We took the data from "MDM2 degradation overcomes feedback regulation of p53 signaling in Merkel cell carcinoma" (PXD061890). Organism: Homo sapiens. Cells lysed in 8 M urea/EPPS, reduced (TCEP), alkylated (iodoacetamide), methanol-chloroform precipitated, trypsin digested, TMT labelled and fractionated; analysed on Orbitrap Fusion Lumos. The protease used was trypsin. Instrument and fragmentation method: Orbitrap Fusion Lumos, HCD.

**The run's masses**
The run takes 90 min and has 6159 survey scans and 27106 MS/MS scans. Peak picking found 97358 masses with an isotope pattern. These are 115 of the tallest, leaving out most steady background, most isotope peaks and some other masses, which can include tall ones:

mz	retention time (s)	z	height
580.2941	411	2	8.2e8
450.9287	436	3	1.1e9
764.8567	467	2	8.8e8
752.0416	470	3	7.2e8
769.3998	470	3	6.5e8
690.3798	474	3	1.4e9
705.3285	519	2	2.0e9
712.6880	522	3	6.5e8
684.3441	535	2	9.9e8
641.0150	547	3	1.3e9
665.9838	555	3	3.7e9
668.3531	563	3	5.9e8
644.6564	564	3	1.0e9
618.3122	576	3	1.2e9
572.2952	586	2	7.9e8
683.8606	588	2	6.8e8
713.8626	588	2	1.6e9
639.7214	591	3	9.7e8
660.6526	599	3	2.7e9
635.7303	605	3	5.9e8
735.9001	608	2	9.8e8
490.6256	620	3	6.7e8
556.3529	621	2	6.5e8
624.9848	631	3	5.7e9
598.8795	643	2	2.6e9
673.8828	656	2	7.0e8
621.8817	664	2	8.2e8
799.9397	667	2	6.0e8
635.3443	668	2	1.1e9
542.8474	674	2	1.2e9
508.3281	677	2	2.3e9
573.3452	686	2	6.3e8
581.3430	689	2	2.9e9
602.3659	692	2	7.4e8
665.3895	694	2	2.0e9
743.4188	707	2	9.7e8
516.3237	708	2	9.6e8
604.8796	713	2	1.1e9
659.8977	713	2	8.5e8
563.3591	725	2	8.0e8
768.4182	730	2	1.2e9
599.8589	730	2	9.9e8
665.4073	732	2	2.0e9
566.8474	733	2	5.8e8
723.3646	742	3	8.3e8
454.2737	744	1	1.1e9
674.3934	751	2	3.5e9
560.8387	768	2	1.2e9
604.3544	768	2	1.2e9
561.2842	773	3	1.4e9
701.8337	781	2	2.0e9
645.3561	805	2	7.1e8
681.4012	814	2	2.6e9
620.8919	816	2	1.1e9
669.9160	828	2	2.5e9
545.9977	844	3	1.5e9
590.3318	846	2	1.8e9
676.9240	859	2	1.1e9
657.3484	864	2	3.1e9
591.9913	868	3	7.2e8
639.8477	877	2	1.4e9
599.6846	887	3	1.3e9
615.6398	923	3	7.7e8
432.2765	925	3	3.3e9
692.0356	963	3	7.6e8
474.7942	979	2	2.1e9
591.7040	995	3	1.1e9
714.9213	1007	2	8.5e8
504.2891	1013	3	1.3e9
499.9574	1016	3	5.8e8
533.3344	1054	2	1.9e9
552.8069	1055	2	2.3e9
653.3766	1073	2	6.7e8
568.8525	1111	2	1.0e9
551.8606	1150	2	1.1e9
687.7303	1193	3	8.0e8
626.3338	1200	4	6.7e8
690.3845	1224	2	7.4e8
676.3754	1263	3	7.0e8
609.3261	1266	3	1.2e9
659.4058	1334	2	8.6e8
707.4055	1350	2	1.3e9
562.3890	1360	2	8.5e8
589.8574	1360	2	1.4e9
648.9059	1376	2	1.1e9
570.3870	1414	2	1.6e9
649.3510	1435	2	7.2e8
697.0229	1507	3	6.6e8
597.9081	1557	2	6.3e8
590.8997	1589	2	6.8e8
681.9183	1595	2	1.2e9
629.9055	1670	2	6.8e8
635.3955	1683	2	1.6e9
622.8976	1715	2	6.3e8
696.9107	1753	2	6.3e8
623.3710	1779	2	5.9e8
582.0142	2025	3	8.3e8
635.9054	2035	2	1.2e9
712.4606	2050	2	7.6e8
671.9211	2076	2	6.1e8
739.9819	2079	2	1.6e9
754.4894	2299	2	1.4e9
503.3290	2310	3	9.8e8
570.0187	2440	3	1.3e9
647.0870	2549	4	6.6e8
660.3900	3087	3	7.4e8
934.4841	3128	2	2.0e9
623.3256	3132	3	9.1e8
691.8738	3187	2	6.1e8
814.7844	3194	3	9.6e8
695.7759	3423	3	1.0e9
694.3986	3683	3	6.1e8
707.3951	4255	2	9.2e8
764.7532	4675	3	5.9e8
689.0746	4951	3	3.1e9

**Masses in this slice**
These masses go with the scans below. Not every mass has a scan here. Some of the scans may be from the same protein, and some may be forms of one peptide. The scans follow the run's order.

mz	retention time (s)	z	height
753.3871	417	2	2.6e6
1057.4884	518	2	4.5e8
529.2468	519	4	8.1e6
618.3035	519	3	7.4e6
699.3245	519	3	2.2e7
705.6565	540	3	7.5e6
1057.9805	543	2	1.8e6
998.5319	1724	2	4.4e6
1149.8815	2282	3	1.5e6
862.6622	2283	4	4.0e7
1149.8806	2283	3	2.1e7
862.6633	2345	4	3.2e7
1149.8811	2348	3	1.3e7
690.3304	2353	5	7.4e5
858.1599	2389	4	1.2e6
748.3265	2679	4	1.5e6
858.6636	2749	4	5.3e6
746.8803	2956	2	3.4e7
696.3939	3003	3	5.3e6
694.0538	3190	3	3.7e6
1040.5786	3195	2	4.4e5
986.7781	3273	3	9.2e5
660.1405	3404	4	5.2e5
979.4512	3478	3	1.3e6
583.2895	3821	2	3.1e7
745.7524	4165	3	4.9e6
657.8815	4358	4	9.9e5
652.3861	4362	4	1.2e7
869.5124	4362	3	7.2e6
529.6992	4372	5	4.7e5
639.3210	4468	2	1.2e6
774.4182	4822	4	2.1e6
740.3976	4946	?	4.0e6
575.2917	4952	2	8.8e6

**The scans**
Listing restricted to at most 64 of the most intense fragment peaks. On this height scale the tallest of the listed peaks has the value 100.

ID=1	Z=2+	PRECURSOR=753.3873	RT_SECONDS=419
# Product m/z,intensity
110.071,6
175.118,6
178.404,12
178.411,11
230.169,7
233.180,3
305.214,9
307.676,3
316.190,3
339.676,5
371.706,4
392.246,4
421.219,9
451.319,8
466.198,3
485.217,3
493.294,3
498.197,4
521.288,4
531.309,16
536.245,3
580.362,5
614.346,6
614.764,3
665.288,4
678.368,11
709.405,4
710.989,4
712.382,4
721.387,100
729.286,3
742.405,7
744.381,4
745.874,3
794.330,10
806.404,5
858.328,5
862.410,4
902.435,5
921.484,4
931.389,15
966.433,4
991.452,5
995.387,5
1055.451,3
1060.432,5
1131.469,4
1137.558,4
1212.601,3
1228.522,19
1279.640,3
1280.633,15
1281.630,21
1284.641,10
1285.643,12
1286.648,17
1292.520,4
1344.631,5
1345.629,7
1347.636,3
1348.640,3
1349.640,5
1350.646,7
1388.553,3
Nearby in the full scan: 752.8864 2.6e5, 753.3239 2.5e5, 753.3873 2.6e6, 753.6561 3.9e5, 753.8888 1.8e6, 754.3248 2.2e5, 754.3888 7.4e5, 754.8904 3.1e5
Peptide: [TMTpro]-SEM[Oxidation]EEEK[TMTpro]
Confidence in the match: fairly high, 90%
Other candidates: none found
Peak annotations: 451.319 (y1), 580.362 (y2), 709.405 (y3), 392.246 (b1), 521.288 (b2), 1055.451 (b6), 921.484 (y5-CH4SO), 862.410 (b5-CH4SO), 991.452 (b6-CH4SO), 493.294 (a2), 721.387 (p-CH4SO 2+), 744.381 (p-H2O 2+), 305.214 (whole tag)

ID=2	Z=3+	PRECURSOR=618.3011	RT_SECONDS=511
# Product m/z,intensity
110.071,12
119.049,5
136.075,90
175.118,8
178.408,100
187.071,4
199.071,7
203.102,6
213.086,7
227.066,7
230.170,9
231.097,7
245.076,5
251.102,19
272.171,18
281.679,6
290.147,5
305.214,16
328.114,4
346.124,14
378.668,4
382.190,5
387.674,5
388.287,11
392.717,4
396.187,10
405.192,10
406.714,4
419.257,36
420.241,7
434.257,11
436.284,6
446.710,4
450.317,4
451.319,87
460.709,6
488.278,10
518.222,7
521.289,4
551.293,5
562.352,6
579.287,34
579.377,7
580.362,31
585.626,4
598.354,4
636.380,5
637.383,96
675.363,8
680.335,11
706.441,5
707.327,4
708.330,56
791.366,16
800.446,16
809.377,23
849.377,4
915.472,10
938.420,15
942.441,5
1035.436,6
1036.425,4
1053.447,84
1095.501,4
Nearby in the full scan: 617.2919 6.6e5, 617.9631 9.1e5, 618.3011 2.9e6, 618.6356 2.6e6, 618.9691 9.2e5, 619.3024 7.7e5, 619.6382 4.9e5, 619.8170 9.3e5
Peptide: [TMTpro]-NC[Carbamidomethyl]ETEDYGEK[TMTpro]
Confidence in the match: high, 99%
Other candidates: none found
Peak annotations: 451.319 (y1), 580.362 (y2), 637.383 (y3), 800.446 (y4), 915.472 (y5), 419.257 (b1), 579.287 (b2), 708.330 (b3), 809.377 (b4), 938.420 (b5), 1053.447 (b6), 562.352 (y2-H2O), 281.679 (y2-H2O 2+), 791.366 (b4-H2O), 1035.436 (b6-H2O), 1036.425 (b6-NH3), 551.293 (a2), 680.335 (a3), 187.071 (internal GE), 203.102 (internal ET-CO), 213.086 (internal ET-H2O), 227.066 (internal ED-H2O), 231.097 (internal ET), 245.076 (internal ED), 328.114 (internal TED-H2O), 346.124 (internal TED), 136.075 (imm(Y)), 305.214 (whole tag)

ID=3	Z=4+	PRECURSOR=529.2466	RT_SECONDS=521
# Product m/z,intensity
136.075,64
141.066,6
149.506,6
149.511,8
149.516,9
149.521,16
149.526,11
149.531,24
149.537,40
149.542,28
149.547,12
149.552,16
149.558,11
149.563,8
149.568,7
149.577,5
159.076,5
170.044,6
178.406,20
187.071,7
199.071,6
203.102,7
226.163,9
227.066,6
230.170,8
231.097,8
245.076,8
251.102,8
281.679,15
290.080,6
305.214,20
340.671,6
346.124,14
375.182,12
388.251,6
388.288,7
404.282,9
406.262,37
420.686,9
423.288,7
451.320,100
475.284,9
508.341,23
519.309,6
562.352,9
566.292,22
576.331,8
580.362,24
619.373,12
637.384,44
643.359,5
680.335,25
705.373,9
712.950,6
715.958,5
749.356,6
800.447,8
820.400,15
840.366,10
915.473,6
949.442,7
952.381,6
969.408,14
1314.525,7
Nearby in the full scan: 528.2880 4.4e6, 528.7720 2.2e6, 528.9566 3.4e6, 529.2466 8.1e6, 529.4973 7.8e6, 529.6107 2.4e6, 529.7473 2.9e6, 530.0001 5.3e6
Relative to scan 2, this peptide measures about 261.08 Da heavier. The two peak together, so the shorter may have broken off the longer in the ion source. Shared peaks include scan 2's y1, y2, y3, y4 and y5. Shifted by that mass: that scan's b1 to 680.335 (b3 here), b2 to 840.366 (b4 here), b3 to 969.408 (b5 here), b6 to 1314.525 (b8 here).
Peptide: [TMTpro]-TC[Carbamidomethyl]NC[Carbamidomethyl]ETEDYGEK[TMTpro]
Confidence in the match: high, 99%
Other candidates: none found
Peak annotations: 451.320 (y1), 226.163 (y1 2+), 580.362 (y2), 637.384 (y3), 800.447 (y4), 915.473 (y5), 406.262 (b1), 566.292 (b2), 680.335 (b3), 840.366 (b4), 969.408 (b5), 1314.525 (b8), 562.352 (y2-H2O), 281.679 (y2-H2O 2+), 619.373 (y3-H2O), 952.381 (b5-NH3), 159.076 (internal GE-CO), 187.071 (internal GE), 203.102 (internal ET-CO), 227.066 (internal ED-H2O), 231.097 (internal ET), 245.076 (internal ED), 290.080 (internal C[Carbamidomethyl]E), 346.124 (internal TED), 136.075 (imm(Y)), 305.214 (whole tag)

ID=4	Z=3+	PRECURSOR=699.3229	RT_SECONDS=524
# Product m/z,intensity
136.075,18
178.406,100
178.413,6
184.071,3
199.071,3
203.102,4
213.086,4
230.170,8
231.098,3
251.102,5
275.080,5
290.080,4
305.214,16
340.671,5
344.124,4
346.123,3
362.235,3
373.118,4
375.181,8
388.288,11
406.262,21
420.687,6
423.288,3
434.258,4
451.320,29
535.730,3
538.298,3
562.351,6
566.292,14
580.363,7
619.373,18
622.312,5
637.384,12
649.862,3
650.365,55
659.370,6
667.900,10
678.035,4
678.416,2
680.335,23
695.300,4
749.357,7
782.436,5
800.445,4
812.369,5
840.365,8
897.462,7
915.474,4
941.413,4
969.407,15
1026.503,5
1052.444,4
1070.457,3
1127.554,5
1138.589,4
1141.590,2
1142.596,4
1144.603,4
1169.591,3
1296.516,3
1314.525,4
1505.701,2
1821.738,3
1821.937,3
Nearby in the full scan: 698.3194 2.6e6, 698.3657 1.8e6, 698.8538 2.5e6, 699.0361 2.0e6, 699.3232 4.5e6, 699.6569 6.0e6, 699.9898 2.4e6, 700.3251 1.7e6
Peptide: no reliable match

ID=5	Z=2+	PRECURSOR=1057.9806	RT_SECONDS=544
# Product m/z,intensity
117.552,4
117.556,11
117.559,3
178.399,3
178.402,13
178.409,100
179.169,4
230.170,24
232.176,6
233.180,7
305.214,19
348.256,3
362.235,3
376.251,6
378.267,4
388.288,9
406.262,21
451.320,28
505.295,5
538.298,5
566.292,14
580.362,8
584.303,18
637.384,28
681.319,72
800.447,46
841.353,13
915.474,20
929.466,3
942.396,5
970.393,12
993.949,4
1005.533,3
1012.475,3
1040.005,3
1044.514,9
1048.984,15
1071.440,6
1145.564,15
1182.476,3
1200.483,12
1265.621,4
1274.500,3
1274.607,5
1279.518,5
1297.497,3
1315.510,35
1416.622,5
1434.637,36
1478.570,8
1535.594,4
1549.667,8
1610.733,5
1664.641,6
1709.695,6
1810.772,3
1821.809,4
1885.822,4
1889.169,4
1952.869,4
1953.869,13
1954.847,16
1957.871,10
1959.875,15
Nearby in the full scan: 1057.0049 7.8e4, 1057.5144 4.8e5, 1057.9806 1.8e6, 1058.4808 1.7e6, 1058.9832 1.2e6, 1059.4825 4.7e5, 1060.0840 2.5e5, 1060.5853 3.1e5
Relative to scan 3, the neutral mass is about 0.99 Da heavier. The peaks in common include scan 3's b1, b2, y1, y2, y3, y4 and y5. Shifted by that mass: scan 3's b3 to 681.319, b4 to 841.353, b5 to 970.393, b8 to 1315.510.
Peptide: [TMTpro]-TC[Carbamidomethyl]N[Deamidated]C[Carbamidomethyl]ETEDYGEK[TMTpro]
Confidence in the match: high, 99%
Other candidates: none found
Peak annotations: 451.320 (y1), 580.362 (y2), 637.384 (y3), 800.447 (y4), 915.474 (y5), 1044.514 (y6), 1145.564 (y7), 1274.607 (y8), 1434.637 (y9), 1549.667 (y10), 1709.695 (y11), 406.262 (b1), 566.292 (b2), 681.319 (b3), 841.353 (b4), 970.393 (b5), 1071.440 (b6), 1200.483 (b7), 1315.510 (b8), 1478.570 (b9), 1535.594 (b10), 1664.641 (b11), 1416.622 (y9-H2O), 1182.476 (b7-H2O), 1297.497 (b8-H2O), 378.267 (a1), 538.298 (a2), 942.396 (a5), 305.214 (whole tag)

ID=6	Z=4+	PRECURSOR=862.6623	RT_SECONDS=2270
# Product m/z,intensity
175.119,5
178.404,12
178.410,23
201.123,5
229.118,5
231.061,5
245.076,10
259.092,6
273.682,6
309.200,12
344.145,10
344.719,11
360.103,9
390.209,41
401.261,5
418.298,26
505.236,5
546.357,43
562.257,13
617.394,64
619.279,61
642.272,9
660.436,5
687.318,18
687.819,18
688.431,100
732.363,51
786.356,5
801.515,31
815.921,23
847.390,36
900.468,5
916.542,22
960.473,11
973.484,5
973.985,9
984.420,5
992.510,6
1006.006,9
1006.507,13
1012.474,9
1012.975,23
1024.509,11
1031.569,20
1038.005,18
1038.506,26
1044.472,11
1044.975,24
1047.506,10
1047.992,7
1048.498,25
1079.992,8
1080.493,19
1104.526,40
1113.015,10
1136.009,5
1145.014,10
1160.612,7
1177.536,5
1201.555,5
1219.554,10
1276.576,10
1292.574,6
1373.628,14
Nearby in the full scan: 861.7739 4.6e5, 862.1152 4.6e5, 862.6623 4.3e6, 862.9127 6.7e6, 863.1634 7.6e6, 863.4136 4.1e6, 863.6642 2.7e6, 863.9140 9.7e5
Peptide: [TMTpro]-LQAALDDEEAGGRPAM[Oxidation]EPGN[Deamidated]GSLDLGGDSAGR
Confidence in the match: fairly high, 95%
Other candidates: none found
Peak annotations: 175.119 (y1), 390.209 (y4), 505.236 (y5), 562.257 (y6), 619.279 (y7), 732.363 (y8), 847.390 (y9), 960.473 (y10), 1047.506 (y11), 1104.526 (y12), 1219.554 (y13), 1276.576 (y14), 1373.628 (y15), 687.318 (y15 2+), 1044.472 (y22 2+), 1079.992 (y23 2+), 418.298 (b1), 546.357 (b2), 617.394 (b3), 688.431 (b4), 801.515 (b5), 916.542 (b6), 1031.569 (b7), 1160.612 (b8), 815.921 (b13 2+), 973.484 (b16 2+), 1038.005 (b17 2+), 1012.474 (y22-CH4SO 2+), 1047.992 (y23-CH4SO 2+), 1136.009 (y24-NH3 2+), 660.436 (a4), 201.123 (internal SL), 229.118 (internal LD), 231.061 (internal DD), 245.076 (internal DE), 259.092 (internal EE), 344.145 (internal LDD), 360.103 (internal DDE), 687.819 (y15 2+ isotope), 973.985 (b16 2+ isotope), 1038.506 (b17 2+ isotope), 1044.975 (y22 2+ isotope), 1080.493 (y23 2+ isotope)

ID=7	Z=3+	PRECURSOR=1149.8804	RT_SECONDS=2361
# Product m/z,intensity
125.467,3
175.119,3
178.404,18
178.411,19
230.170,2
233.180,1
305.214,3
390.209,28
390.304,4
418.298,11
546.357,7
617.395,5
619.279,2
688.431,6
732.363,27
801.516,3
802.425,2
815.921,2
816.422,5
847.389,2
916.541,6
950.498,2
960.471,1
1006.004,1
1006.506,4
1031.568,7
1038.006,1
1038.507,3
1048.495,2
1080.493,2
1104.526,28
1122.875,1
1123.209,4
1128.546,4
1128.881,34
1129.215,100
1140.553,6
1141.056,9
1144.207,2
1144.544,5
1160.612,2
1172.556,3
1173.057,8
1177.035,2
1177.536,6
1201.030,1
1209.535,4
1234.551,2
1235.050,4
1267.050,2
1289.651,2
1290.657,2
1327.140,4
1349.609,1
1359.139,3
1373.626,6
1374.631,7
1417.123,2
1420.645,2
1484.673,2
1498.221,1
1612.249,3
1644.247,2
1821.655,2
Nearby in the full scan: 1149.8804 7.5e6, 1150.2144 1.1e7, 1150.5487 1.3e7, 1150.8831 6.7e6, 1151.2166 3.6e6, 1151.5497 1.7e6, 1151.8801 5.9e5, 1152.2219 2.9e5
The same neutral mass as scan 6, at another charge, but 2 min later. Shared peaks include scan 6's y1, y4, y7, y8, y9, y10, y12 and y15.
Peptide: [TMTpro]-LQAALDDEEAGGRPAM[Oxidation]EPGN[Deamidated]GSLDLGGDSAGR
Confidence in the match: fairly high, 90%
Other candidates: none found
Peak annotations: 175.119 (y1), 390.209 (y4), 619.279 (y7), 732.363 (y8), 847.389 (y9), 960.471 (y10), 1104.526 (y12), 1373.626 (y15), 418.298 (b1), 546.357 (b2), 617.395 (b3), 688.431 (b4), 801.516 (b5), 916.541 (b6), 1031.568 (b7), 1160.612 (b8), 1289.651 (b9), 815.921 (b13 2+), 1038.006 (b17 2+), 1172.556 (b20 2+), 390.304 (a1), 1128.546 (p-CH4SO 3+), 1144.207 (p-NH3 3+), 305.214 (whole tag), 1038.507 (b17 2+ isotope), 1144.544 (p-NH3 3+ isotope), 1173.057 (b20 2+ isotope), 1290.657 (b9 isotope), 1374.631 (y15 isotope)

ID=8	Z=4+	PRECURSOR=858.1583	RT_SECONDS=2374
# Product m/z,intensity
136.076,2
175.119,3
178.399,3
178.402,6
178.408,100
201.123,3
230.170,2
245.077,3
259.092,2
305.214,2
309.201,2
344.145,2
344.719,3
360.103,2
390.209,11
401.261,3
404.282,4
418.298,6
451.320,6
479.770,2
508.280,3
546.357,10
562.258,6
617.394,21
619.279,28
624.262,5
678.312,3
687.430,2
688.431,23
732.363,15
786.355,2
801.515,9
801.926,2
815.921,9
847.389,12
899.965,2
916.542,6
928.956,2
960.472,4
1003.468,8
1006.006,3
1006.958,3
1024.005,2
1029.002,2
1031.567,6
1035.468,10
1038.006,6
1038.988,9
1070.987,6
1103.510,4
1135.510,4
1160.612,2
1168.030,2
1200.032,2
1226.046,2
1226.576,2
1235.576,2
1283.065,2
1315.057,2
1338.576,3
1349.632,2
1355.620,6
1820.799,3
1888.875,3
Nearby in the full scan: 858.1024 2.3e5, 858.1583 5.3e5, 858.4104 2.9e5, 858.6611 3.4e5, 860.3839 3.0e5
Compared with scan 7, this peptide measures about 18.02 Da lighter. The peaks in common include that scan's b13 2+, b17 2+, y1, y4, y7, y8, y9 and y10. Shifted by that mass: that scan's y15 to 1355.620.
Peptide: [TMTpro]-LQAALDDEEAGGRPAM[Oxidation]EPGN[Ammonia-loss]GSLDLGGDSAGR
Confidence in the match: medium, 70%
Other candidates: none found
Peak annotations: 175.119 (y1), 390.209 (y4), 562.258 (y6), 619.279 (y7), 732.363 (y8), 847.389 (y9), 960.472 (y10), 1355.620 (y15), 678.312 (y15 2+), 1006.958 (y21 2+), 1035.468 (y22 2+), 1070.987 (y23 2+), 1135.510 (y24 2+), 1200.032 (y25 2+), 1315.057 (y27 2+), 418.298 (b1), 546.357 (b2), 617.394 (b3), 688.431 (b4), 801.515 (b5), 916.542 (b6), 1031.567 (b7), 1160.612 (b8), 815.921 (b13 2+), 899.965 (b15 2+), 1038.006 (b17 2+), 1235.576 (b22 2+), 1349.632 (b24 2+), 1003.468 (y22-CH4SO 2+), 1038.988 (y23-CH4SO 2+), 1103.510 (y24-CH4SO 2+), 1168.030 (y25-CH4SO 2+), 1283.065 (y27-CH4SO 2+), 1029.002 (b17-H2O 2+), 1226.576 (b22-H2O 2+), 201.123 (internal SL), 245.077 (internal DE), 259.092 (internal EE), 344.145 (internal LDD), 360.103 (internal DDE), 305.214 (whole tag)

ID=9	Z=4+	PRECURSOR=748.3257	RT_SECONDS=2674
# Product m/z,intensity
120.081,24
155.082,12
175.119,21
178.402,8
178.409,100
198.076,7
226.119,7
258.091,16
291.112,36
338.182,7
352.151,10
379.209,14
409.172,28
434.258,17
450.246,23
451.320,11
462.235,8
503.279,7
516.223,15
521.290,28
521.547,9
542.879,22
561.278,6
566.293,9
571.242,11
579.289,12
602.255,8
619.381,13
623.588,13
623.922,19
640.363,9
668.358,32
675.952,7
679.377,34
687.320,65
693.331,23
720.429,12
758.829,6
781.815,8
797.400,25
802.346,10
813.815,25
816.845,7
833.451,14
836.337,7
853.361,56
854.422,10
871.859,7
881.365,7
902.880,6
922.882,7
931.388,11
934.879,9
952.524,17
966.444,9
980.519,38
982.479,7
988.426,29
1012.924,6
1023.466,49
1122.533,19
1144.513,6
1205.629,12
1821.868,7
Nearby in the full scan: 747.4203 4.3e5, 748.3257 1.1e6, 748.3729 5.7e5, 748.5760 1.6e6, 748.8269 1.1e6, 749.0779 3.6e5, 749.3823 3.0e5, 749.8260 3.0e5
Peptide: [TMTpro]-ESFEGQM[Oxidation]TEDNIEVGIC[Carbamidomethyl]NEAGFR plus a calcium ion in place of two protons (+37.947 Da), site not determined
Confidence in the match: fairly high, 90%
Other candidates: none found
Peak annotations: 175.119 (y1), 379.209 (y3), 450.246 (y4), 579.289 (y5), 693.331 (y6), 853.361 (y7), 966.444 (y8), 1023.466 (y9), 1122.533 (y10), 931.388 (y16 2+), 434.258 (b1), 521.290 (b2), 668.358 (b3), 797.400 (b4), 854.422 (b5), 982.479 (b6), 561.278 (y5-H2O), 836.337 (y7-NH3), 871.859 (y15-H2O 2+), 922.882 (y16-NH3 2+), 503.279 (b2-H2O), 640.363 (a3), 120.081 (imm(F))

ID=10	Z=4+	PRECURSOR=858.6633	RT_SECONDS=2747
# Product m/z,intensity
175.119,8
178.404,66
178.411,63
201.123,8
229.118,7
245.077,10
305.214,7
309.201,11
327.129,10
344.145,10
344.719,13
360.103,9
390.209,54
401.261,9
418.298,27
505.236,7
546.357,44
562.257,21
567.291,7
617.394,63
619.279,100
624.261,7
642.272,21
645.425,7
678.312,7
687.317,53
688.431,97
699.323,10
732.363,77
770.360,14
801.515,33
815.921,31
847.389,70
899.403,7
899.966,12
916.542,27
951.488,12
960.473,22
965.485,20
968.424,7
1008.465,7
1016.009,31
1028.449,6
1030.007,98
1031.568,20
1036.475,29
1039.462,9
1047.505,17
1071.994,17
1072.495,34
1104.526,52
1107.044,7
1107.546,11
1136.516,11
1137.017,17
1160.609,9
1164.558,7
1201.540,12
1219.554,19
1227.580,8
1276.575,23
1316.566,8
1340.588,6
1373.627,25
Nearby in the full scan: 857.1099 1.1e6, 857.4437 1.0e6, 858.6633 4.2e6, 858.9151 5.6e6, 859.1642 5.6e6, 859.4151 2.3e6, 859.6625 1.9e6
Relative to scan 7, this peptide measures about 16.00 Da lighter. Recurring here: that scan's y1, y4, y7, y8, y9, y10, y12 and y15. Moved by the same mass, divided by the ion's charge: that scan's b17 2+ to 1030.007, b20 2+ to 1164.558.
Peptide: [TMTpro]-LQAALDDEEAGGRPAMEPGN[Deamidated]GSLDLGGDSAGR
Confidence in the match: high, 99%
Other candidates: none found
Peak annotations: 175.119 (y1), 390.209 (y4), 505.236 (y5), 562.257 (y6), 619.279 (y7), 732.363 (y8), 847.389 (y9), 960.473 (y10), 1047.505 (y11), 1104.526 (y12), 1219.554 (y13), 1276.575 (y14), 1373.627 (y15), 687.317 (y15 2+), 1036.475 (y22 2+), 1071.994 (y23 2+), 1136.516 (y24 2+), 418.298 (b1), 546.357 (b2), 617.394 (b3), 688.431 (b4), 801.515 (b5), 916.542 (b6), 1031.568 (b7), 1160.609 (b8), 815.921 (b13 2+), 899.966 (b15 2+), 965.485 (b16 2+), 1030.007 (b17 2+), 1107.044 (b19 2+), 1164.558 (b20 2+), 1201.540 (y13-H2O), 678.312 (y15-H2O 2+), 1227.580 (b22-H2O 2+), 201.123 (internal SL), 229.118 (internal LD), 245.077 (internal DE), 327.129 (internal PGN[Deamidated]G), 344.145 (internal LDD), 360.103 (internal DDE), 305.214 (whole tag), 1072.495 (y23 2+ isotope), 1107.546 (b19 2+ isotope), 1137.017 (y24 2+ isotope)

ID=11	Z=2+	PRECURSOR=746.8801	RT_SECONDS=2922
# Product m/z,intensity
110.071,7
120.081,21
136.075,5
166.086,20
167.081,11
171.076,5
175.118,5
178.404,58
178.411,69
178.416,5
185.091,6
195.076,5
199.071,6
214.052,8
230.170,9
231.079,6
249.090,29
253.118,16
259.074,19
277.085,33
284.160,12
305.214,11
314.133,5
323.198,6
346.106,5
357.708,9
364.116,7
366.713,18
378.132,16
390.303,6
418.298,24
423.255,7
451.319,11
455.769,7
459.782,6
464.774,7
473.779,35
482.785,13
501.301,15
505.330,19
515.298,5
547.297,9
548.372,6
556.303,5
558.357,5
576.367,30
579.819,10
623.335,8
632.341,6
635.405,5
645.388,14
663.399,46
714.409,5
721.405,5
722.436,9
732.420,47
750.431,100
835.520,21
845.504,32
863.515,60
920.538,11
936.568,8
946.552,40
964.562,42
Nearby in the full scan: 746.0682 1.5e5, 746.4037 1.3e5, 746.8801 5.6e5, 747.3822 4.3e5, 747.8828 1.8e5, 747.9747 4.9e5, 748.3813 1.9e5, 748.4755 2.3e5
Peptide: [TMTpro]-LSASSLTM[Oxidation]ESF
Confidence in the match: high, 99%
Other candidates: none found
Peak annotations: 166.086 (y1), 253.118 (y2), 418.298 (b1), 505.330 (b2), 576.367 (b3), 663.399 (b4), 750.431 (b5), 863.515 (b6), 964.562 (b7), 558.357 (b3-H2O), 645.388 (b4-H2O), 732.420 (b5-H2O), 845.504 (b6-H2O), 946.552 (b7-H2O), 390.303 (a1), 548.372 (a3), 635.405 (a4), 722.436 (a5), 835.520 (a6), 936.568 (a7), 231.079 (internal TM[Oxidation]-H2O), 249.090 (internal TM[Oxidation]), 259.074 (internal M[Oxidation]E-H2O), 277.085 (internal M[Oxidation]E), 346.106 (internal M[Oxidation]ES-H2O), 364.116 (internal M[Oxidation]ES), 378.132 (internal TM[Oxidation]E), 120.081 (imm(F)), 305.214 (whole tag)

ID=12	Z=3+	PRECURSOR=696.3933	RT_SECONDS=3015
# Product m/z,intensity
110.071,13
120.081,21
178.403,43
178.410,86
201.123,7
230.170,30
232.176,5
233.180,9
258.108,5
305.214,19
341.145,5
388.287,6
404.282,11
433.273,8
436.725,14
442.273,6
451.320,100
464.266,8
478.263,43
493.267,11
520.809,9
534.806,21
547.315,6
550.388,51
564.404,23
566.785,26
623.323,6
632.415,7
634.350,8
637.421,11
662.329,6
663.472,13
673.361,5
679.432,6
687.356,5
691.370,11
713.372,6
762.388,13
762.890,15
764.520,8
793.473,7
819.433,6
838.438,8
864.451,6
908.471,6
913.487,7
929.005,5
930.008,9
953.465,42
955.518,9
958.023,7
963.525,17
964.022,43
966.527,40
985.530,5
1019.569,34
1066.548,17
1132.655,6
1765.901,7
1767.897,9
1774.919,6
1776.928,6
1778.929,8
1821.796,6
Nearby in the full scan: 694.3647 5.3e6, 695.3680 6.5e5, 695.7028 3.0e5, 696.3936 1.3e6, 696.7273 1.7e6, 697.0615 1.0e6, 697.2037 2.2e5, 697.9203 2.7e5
Peptide: [TMTpro]-QNSGFDLQETLVK[TMTpro]
Confidence in the match: high, 99%
Other candidates: none found
Peak annotations: 451.320 (y1), 550.388 (y2), 663.472 (y3), 764.520 (y4), 433.273 (b1), 547.315 (b2), 634.350 (b3), 691.370 (b4), 838.438 (b5), 953.465 (b6), 1066.548 (b7), 819.433 (y12-NH3 2+), 673.361 (b4-H2O), 120.081 (imm(F)), 305.214 (whole tag)

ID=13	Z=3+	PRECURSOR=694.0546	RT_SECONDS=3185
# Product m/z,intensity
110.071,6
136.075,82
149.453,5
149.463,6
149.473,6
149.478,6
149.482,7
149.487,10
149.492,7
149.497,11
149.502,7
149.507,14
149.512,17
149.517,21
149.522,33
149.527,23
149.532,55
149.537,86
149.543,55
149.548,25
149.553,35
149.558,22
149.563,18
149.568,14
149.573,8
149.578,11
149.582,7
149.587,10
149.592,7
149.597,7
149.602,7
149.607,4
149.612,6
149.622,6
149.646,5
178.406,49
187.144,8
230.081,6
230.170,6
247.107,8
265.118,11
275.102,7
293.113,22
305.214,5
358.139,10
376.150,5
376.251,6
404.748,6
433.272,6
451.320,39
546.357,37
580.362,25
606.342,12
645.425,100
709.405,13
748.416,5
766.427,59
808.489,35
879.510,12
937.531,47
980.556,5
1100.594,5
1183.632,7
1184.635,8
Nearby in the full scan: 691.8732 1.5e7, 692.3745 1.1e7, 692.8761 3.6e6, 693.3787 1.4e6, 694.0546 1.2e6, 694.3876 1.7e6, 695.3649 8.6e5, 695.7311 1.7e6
Peptide: [TMTpro]-AGLVYEYTLGEEK[TMTpro]
Confidence in the match: high, 99%
Other candidates: none found
Peak annotations: 451.320 (y1), 580.362 (y2), 709.405 (y3), 766.427 (y4), 879.510 (y5), 980.556 (y6), 376.251 (b1), 433.272 (b2), 546.357 (b3), 645.425 (b4), 808.489 (b5), 937.531 (b6), 1100.594 (b7), 748.416 (y4-H2O), 1183.632 (b8-H2O), 136.075 (imm(Y)), 305.214 (whole tag), 1184.635 (b8-H2O isotope)

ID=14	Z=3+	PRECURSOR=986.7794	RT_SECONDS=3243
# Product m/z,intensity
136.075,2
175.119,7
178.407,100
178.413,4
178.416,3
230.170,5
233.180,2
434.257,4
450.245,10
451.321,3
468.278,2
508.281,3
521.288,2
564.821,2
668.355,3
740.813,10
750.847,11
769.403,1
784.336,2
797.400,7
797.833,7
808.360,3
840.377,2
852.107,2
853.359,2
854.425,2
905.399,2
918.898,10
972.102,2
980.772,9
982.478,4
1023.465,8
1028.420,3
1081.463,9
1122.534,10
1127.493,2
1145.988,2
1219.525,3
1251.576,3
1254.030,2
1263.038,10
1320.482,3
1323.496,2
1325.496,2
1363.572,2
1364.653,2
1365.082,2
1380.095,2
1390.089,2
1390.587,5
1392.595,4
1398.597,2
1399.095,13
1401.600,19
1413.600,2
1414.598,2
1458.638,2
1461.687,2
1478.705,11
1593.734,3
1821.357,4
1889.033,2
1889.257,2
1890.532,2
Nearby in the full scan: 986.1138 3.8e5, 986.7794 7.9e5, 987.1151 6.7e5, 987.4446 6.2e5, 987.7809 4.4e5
Relative to scan 9, this peptide measures about 31.96 Da lighter. Recurring here: that scan's b4, b5, b6, y1, y4, y7, y9 and y10.
Peptide: [TMTpro]-ESFEGQMTEDNIEVGIC[Carbamidomethyl]NEAGFR plus a sodium ion in place of a proton (+21.982 Da), site not determined
Confidence in the match: fairly high, 90%
Other candidates: none found
Peak annotations: 175.119 (y1), 450.245 (y4), 853.359 (y7), 1023.465 (y9), 1122.534 (y10), 1251.576 (y11), 1364.653 (y12), 1478.705 (y13), 808.360 (y14 2+), 1081.463 (y19 2+), 1145.988 (y20 2+), 1219.525 (y21 2+), 1263.038 (y22 2+), 434.257 (b1), 521.288 (b2), 668.355 (b3), 797.400 (b4), 854.425 (b5), 982.478 (b6), 1461.687 (y13-NH3), 1254.030 (y22-H2O 2+), 769.403 (a4), 980.772 (p-H2O 3+)

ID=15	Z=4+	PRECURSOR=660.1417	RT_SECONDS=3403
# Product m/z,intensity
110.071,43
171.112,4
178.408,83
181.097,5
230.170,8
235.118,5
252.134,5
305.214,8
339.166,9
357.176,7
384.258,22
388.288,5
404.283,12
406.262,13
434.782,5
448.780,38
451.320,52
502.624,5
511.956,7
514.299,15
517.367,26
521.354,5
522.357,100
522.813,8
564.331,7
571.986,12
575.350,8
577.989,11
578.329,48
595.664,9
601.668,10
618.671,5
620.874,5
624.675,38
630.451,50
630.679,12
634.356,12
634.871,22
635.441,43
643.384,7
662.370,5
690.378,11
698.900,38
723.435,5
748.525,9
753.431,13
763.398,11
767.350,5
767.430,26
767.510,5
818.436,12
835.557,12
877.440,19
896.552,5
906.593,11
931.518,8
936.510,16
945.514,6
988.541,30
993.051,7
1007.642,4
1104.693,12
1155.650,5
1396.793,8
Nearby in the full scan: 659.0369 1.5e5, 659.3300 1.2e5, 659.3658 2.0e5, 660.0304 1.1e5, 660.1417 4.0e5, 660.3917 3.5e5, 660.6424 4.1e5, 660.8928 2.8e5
Peptide: [TMTpro]-VLLHEMQIQHPTASLIAK[TMTpro]
Confidence in the match: high, 99%
Other candidates: none found
Peak annotations: 451.320 (y1), 522.357 (y2), 635.441 (y3), 748.525 (y4), 835.557 (y5), 906.593 (y6), 1007.642 (y7), 1104.693 (y8), 404.283 (b1), 517.367 (b2), 630.451 (b3), 767.510 (b4), 384.258 (b4 2+), 896.552 (b5), 448.780 (b5 2+), 514.299 (b6 2+), 1155.650 (b7), 578.329 (b7 2+), 634.871 (b8 2+), 1396.793 (b9), 698.900 (b9 2+), 767.430 (b10 2+), 511.956 (b10 3+), 577.989 (b12 3+), 601.668 (b13 3+), 945.514 (b14 2+), 630.679 (b14 3+), 936.510 (b14-H2O 2+), 993.051 (b15-H2O 2+), 235.118 (internal HP), 357.176 (internal PTAS), 110.071 (imm(H)), 305.214 (whole tag)

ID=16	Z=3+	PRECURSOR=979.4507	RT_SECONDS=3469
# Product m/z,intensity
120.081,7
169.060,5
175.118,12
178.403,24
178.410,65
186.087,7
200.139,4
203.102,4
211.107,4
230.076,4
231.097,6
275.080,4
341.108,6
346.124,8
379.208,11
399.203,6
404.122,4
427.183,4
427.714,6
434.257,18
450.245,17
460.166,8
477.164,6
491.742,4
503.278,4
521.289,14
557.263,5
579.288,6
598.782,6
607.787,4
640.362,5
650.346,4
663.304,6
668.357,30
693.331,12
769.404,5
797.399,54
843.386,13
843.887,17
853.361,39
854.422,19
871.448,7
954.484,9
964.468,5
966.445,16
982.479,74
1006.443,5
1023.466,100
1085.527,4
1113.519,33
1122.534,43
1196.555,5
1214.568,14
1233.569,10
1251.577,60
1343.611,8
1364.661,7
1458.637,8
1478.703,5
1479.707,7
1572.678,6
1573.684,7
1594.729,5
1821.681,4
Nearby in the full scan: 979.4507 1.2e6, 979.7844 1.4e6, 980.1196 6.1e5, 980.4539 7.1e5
Against scan 14, this peptide measures about 21.99 Da lighter. Recurring here: scan 14's y1, y4, y7, y9, y10, y11, y12 and y13.
Peptide: [TMTpro]-ESFEGQMTEDNIEVGIC[Carbamidomethyl]NEAGFR
Confidence in the match: high, 99%
Other candidates: none found
Peak annotations: 175.118 (y1), 379.208 (y3), 450.245 (y4), 579.288 (y5), 693.331 (y6), 853.361 (y7), 427.183 (y7 2+), 966.445 (y8), 1023.466 (y9), 1122.534 (y10), 1251.577 (y11), 1364.661 (y12), 1478.703 (y13), 434.257 (b1), 521.289 (b2), 668.357 (b3), 797.399 (b4), 854.422 (b5), 982.479 (b6), 1113.519 (b7), 1214.568 (b8), 1343.611 (b9), 1458.637 (b10), 1572.678 (b11), 1006.443 (y9-NH3), 1233.569 (y11-H2O), 503.278 (b2-H2O), 650.346 (b3-H2O), 964.468 (b6-H2O), 1196.555 (b8-H2O), 640.362 (a3), 769.404 (a4), 954.484 (a6), 1085.527 (a7), 186.087 (internal GQ), 203.102 (internal TE-CO), 230.076 (internal DN), 231.097 (internal TE), 275.080 (internal C[Carbamidomethyl]N), 346.124 (internal TED), 404.122 (internal C[Carbamidomethyl]NE), 460.166 (internal TEDN), 477.164 (internal MTED), 120.081 (imm(F)), 1479.707 (y13 isotope), 1573.684 (b11 isotope)

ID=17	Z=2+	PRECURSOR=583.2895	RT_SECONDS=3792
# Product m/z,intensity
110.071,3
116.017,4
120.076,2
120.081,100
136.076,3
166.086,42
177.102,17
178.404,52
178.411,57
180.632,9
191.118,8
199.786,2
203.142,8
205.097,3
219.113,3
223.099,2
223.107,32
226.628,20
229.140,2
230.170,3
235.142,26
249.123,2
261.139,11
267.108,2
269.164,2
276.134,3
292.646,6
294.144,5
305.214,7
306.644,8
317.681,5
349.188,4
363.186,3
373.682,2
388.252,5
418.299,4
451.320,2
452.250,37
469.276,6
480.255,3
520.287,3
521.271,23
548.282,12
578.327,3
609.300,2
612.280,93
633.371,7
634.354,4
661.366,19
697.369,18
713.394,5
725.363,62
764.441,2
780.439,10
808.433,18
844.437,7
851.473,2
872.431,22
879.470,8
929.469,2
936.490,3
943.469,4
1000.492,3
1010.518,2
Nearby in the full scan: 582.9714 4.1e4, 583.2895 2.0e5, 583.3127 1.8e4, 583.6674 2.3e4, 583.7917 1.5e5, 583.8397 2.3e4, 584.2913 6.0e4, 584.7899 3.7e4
Peptide: [TMTpro]-M[Oxidation]C[Carbamidomethyl]LFAGF
Confidence in the match: high, 99%
Other candidates: none found
Peak annotations: 166.086 (y1), 223.107 (y2), 294.144 (y3), 452.250 (b1), 612.280 (b2), 725.363 (b3), 872.431 (b4), 943.469 (b5), 1000.492 (b6), 205.097 (y2-H2O), 276.134 (y3-H2O), 548.282 (b2-CH4SO), 661.366 (b3-CH4SO), 808.433 (b4-CH4SO), 879.470 (b5-CH4SO), 936.490 (b6-CH4SO), 697.369 (a3), 844.437 (a4), 191.118 (internal FA-CO), 219.113 (internal FA), 120.081 (imm(F)), 305.214 (whole tag)

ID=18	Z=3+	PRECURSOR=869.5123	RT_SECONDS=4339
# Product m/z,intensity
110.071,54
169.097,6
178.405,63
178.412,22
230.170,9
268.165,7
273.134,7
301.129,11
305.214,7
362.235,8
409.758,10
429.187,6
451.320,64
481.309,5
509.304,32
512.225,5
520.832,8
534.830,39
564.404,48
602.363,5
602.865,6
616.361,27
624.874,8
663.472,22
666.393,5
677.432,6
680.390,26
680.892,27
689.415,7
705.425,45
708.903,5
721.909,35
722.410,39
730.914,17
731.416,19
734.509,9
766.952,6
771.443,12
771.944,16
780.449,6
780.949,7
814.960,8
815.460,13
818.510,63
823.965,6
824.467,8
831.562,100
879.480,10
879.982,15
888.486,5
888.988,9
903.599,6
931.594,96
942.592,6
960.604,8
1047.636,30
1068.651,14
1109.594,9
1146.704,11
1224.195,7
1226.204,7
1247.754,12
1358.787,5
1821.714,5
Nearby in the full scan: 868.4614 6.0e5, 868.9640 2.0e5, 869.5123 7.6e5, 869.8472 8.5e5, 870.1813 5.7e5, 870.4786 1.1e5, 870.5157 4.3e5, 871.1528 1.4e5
Peptide: [TMTpro]-GFPVLLHYQTVSEPAVIK[TMTpro]
Confidence in the match: high, 99%
Other candidates: none found
Peak annotations: 451.320 (y1), 564.404 (y2), 663.472 (y3), 734.509 (y4), 831.562 (y5), 960.604 (y6), 1047.636 (y7), 1146.704 (y8), 1247.754 (y9), 362.235 (b1), 509.304 (b2), 705.425 (b4), 818.510 (b5), 931.594 (b6), 1068.651 (b7), 534.830 (b7 2+), 616.361 (b8 2+), 680.390 (b9 2+), 730.914 (b10 2+), 780.449 (b11 2+), 823.965 (b12 2+), 888.486 (b13 2+), 942.592 (y6-H2O), 1358.787 (y10-NH3), 721.909 (b10-H2O 2+), 771.443 (b11-H2O 2+), 814.960 (b12-H2O 2+), 879.480 (b13-H2O 2+), 481.309 (a2), 677.432 (a4), 903.599 (a6), 169.097 (internal PA), 268.165 (internal PAV), 273.134 (internal HY-CO), 301.129 (internal HY), 429.187 (internal HYQ), 110.071 (imm(H)), 305.214 (whole tag), 680.892 (b9 2+ isotope), 722.410 (b10-H2O 2+ isotope), 731.416 (b10 2+ isotope), 771.944 (b11-H2O 2+ isotope), 780.949 (b11 2+ isotope), 815.460 (b12-H2O 2+ isotope), 824.467 (b12 2+ isotope), 879.982 (b13-H2O 2+ isotope), 888.988 (b13 2+ isotope)

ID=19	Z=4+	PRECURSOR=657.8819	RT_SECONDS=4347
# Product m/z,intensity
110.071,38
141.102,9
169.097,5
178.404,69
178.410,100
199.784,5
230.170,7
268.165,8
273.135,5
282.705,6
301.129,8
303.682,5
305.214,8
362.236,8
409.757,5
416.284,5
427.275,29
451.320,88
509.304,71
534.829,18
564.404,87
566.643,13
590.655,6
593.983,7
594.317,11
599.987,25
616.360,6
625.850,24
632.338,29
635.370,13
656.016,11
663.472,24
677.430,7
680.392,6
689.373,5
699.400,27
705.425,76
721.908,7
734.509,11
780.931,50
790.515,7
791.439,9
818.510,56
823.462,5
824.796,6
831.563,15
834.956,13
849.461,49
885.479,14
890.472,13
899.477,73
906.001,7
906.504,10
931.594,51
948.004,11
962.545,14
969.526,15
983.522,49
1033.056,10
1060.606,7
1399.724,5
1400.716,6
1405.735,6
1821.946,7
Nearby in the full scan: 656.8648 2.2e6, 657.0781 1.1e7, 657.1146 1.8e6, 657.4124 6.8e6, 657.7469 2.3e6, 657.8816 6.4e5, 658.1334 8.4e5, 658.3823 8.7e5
Peptide: not identified

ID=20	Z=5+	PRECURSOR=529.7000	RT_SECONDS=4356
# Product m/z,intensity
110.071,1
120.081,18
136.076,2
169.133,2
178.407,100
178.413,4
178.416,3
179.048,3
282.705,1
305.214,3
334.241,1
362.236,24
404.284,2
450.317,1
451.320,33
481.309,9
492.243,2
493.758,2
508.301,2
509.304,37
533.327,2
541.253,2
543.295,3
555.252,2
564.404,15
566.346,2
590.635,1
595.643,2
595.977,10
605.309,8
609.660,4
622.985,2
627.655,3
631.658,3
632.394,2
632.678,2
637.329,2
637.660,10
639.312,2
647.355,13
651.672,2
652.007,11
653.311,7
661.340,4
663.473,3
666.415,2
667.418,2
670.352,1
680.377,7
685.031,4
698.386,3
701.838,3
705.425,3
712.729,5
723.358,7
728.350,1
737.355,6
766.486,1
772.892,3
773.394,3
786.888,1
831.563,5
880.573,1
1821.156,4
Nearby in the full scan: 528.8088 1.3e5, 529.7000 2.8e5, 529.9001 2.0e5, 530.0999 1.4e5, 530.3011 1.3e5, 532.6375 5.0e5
Compared with scan 18, the neutral mass is about 37.95 Da heavier. The peaks in common include scan 18's b1, b2, b4, y1, y2, y3 and y5.
Peptide: [TMTpro]-GFPVLLHYQTVSEPAVIK[TMTpro] with a calcium ion in place of two protons (+37.947 Da) (unlocalised)
Confidence in the match: fairly high, 90%
Other candidates: none found
Peak annotations: 451.320 (y1), 564.404 (y2), 282.705 (y2 2+), 663.473 (y3), 831.563 (y5), 543.295 (y7 2+), 609.660 (y13 3+), 647.355 (y14 3+), 712.729 (y16 3+), 362.236 (b1), 509.304 (b2), 705.425 (b4), 334.241 (a1), 481.309 (a2), 492.243 (internal YQTV), 110.071 (imm(H)), 120.081 (imm(F)), 136.076 (imm(Y)), 305.214 (whole tag)

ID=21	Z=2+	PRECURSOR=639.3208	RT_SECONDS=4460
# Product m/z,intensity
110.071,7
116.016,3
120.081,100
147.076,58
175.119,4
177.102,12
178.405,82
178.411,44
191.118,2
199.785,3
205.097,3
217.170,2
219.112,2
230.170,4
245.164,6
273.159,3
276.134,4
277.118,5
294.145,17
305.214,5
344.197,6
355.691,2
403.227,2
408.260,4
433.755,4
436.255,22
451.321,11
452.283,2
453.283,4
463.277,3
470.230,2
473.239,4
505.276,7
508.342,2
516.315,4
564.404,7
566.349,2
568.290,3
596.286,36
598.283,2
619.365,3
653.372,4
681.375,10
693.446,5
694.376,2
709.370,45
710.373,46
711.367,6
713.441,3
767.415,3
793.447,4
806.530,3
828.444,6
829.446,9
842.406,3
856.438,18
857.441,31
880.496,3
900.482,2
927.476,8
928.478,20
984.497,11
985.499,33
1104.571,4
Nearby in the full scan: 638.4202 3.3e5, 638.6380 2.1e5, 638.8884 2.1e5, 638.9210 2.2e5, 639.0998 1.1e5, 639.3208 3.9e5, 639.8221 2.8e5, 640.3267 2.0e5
Peptide: [TMTpro]-MC[Carbamidomethyl]LFAGFQ
Confidence in the match: high, 99%
Other candidates: none found
Peak annotations: 147.076 (y1), 294.145 (y2), 436.255 (b1), 596.286 (b2), 709.370 (b3), 856.438 (b4), 927.476 (b5), 984.497 (b6), 276.134 (y2-H2O), 277.118 (y2-NH3), 408.260 (a1), 568.290 (a2), 681.375 (a3), 828.444 (a4), 177.102 (internal GF-CO), 191.118 (internal FA-CO), 205.097 (internal GF), 219.112 (internal FA), 120.081 (imm(F)), 305.214 (whole tag)

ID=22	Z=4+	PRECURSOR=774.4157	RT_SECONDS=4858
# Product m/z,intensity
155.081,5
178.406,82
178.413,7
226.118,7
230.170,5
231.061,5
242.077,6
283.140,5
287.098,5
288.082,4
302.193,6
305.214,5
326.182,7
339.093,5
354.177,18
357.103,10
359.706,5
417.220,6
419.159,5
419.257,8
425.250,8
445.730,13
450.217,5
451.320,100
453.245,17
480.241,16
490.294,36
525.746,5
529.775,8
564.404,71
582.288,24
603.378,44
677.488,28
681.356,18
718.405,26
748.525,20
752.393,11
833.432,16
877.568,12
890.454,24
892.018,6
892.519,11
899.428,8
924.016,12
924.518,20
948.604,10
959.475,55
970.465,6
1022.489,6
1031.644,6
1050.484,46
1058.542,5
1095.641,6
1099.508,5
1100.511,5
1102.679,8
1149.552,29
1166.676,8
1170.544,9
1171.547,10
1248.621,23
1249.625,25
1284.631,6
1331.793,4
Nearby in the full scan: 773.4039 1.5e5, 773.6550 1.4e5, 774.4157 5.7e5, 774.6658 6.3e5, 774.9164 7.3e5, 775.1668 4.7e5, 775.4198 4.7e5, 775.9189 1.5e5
Peptide: [TMTpro]-NAIDDGC[Carbamidomethyl]VVPGAGAVEVAM[Oxidation]AEALIK[TMTpro]
Confidence in the match: high, 99%
Other candidates: none found
Peak annotations: 451.320 (y1), 564.404 (y2), 677.488 (y3), 748.525 (y4), 877.568 (y5), 948.604 (y6), 1095.641 (y7), 1166.676 (y8), 924.016 (y16 2+), 419.257 (b1), 490.294 (b2), 603.378 (b3), 718.405 (b4), 833.432 (b5), 890.454 (b6), 1050.484 (b7), 1149.552 (b8), 1248.621 (b9), 1031.644 (y7-CH4SO), 1102.679 (y8-CH4SO), 892.018 (y16-CH4SO 2+), 1022.489 (a7), 155.081 (internal PG), 226.118 (internal PGA), 231.061 (internal DD), 283.140 (internal PGAG), 288.082 (internal DDG), 354.177 (internal PGAGA), 419.159 (internal AM[Oxidation]AE), 453.245 (internal PGAGAV), 305.214 (whole tag), 892.519 (y16-CH4SO 2+ isotope), 924.518 (y16 2+ isotope), 1249.625 (b9 isotope)

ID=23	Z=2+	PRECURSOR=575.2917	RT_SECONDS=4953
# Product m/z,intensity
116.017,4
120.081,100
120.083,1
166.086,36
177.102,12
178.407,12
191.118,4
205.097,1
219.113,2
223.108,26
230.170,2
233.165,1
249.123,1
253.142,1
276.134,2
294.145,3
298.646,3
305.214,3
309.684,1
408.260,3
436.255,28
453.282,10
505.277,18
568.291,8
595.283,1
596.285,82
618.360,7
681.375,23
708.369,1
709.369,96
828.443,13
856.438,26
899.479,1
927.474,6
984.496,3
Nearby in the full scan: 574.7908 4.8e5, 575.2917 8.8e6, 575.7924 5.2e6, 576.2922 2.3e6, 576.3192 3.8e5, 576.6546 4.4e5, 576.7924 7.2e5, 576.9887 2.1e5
Compared with scan 17, the neutral mass is about 16.00 Da lighter. The peaks in common include that scan's y1, y2 and y3. Shifted by that mass: scan 17's b1 to 436.255, b2 to 596.285, b3 to 709.369, b4 to 856.438, b5 to 927.474.
Peptide: [TMTpro]-MC[Carbamidomethyl]LFAGF
Confidence in the match: high, 99%
Other candidates: none found
Peak annotations: 166.086 (y1), 223.108 (y2), 294.145 (y3), 436.255 (b1), 596.285 (b2), 709.369 (b3), 856.438 (b4), 927.474 (b5), 984.496 (b6), 205.097 (y2-H2O), 276.134 (y3-H2O), 408.260 (a1), 568.291 (a2), 681.375 (a3), 828.443 (a4), 899.479 (a5), 191.118 (internal FA-CO), 219.113 (internal FA), 120.081 (imm(F)), 305.214 (whole tag)

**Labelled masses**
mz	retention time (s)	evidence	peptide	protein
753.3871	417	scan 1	[TMTpro]-SEM[Oxidation]EEEK[TMTpro]	PNPLA6 (or a close relative)
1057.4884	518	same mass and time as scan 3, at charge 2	[TMTpro]-TC[Carbamidomethyl]NC[Carbamidomethyl]ETEDYGEK[TMTpro]	HNRNPU
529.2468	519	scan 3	[TMTpro]-TC[Carbamidomethyl]NC[Carbamidomethyl]ETEDYGEK[TMTpro]	HNRNPU
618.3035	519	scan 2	[TMTpro]-NC[Carbamidomethyl]ETEDYGEK[TMTpro]	HNRNPU
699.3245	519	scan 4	no label	-
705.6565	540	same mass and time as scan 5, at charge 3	[TMTpro]-TC[Carbamidomethyl]N[Deamidated]C[Carbamidomethyl]ETEDYGEK[TMTpro]	HNRNPU
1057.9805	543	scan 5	[TMTpro]-TC[Carbamidomethyl]N[Deamidated]C[Carbamidomethyl]ETEDYGEK[TMTpro]	HNRNPU
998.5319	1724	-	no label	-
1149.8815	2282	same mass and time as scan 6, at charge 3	[TMTpro]-LQAALDDEEAGGRPAM[Oxidation]EPGN[Deamidated]GSLDLGGDSAGR	HNRNPU
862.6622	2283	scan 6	[TMTpro]-LQAALDDEEAGGRPAM[Oxidation]EPGN[Deamidated]GSLDLGGDSAGR	HNRNPU
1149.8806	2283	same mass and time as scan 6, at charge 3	[TMTpro]-LQAALDDEEAGGRPAM[Oxidation]EPGN[Deamidated]GSLDLGGDSAGR	HNRNPU
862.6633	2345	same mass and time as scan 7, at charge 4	[TMTpro]-LQAALDDEEAGGRPAM[Oxidation]EPGN[Deamidated]GSLDLGGDSAGR	HNRNPU
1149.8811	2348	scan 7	[TMTpro]-LQAALDDEEAGGRPAM[Oxidation]EPGN[Deamidated]GSLDLGGDSAGR	HNRNPU
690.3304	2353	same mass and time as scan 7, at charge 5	[TMTpro]-LQAALDDEEAGGRPAM[Oxidation]EPGN[Deamidated]GSLDLGGDSAGR	HNRNPU
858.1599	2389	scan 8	[TMTpro]-LQAALDDEEAGGRPAM[Oxidation]EPGN[Ammonia-loss]GSLDLGGDSAGR (uncertain)	HNRNPU, if the peptide is right
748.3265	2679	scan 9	[TMTpro]-ESFEGQM[Oxidation]TEDNIEVGIC[Carbamidomethyl]NEAGFR, carrying a calcium ion in place of two protons (+37.947 Da) at an undetermined site	PSMA2
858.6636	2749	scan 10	[TMTpro]-LQAALDDEEAGGRPAMEPGN[Deamidated]GSLDLGGDSAGR	HNRNPU
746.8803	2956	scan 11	[TMTpro]-LSASSLTM[Oxidation]ESF	HNRNPU
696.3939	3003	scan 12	[TMTpro]-QNSGFDLQETLVK[TMTpro]	CCT6A
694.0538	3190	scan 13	[TMTpro]-AGLVYEYTLGEEK[TMTpro]	CCT6A (or a close relative)
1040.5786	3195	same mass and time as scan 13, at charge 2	[TMTpro]-AGLVYEYTLGEEK[TMTpro]	CCT6A (or a close relative)
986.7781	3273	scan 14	[TMTpro]-ESFEGQMTEDNIEVGIC[Carbamidomethyl]NEAGFR with a sodium ion in place of a proton (+21.982 Da) (unlocalised)	PSMA2
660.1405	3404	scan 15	[TMTpro]-VLLHEMQIQHPTASLIAK[TMTpro]	CCT6A
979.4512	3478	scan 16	[TMTpro]-ESFEGQMTEDNIEVGIC[Carbamidomethyl]NEAGFR	PSMA2
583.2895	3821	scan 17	[TMTpro]-M[Oxidation]C[Carbamidomethyl]LFAGF	HNRNPU
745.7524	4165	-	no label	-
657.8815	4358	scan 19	no label	-
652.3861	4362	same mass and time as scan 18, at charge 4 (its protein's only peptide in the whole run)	[TMTpro]-GFPVLLHYQTVSEPAVIK[TMTpro]	HBS1L (rests on one peptide)
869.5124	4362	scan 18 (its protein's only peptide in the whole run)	[TMTpro]-GFPVLLHYQTVSEPAVIK[TMTpro]	HBS1L (rests on one peptide)
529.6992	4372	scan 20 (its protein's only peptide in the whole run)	[TMTpro]-GFPVLLHYQTVSEPAVIK[TMTpro] with a calcium ion in place of two protons (+37.947 Da) (unlocalised)	HBS1L (rests on one peptide)
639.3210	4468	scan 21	[TMTpro]-MC[Carbamidomethyl]LFAGFQ	HNRNPU
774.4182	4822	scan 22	[TMTpro]-NAIDDGC[Carbamidomethyl]VVPGAGAVEVAM[Oxidation]AEALIK[TMTpro]	CCT6A
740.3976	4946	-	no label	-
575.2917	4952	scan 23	[TMTpro]-MC[Carbamidomethyl]LFAGF	HNRNPU

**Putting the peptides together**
- Scans 2, 3, 5, 6, 7, 10, 11, 17, 21 and 23: 6 peptides of Heterogeneous nuclear ribonucleoprotein U (HNRNPU, Q00839). These scans cover residues 38-69, 306-316, 388-399 and 593-600 of its 825 residues. Scan 8 may belong here too.
- Scans 12, 13, 15 and 22: 4 peptides of T-complex protein 1 subunit zeta (CCT6A, P40227). These scans cover residues 62-79, 347-359, 400-424 and 453-465 of its 531 residues. 1 of the peptides could also come from a close relative.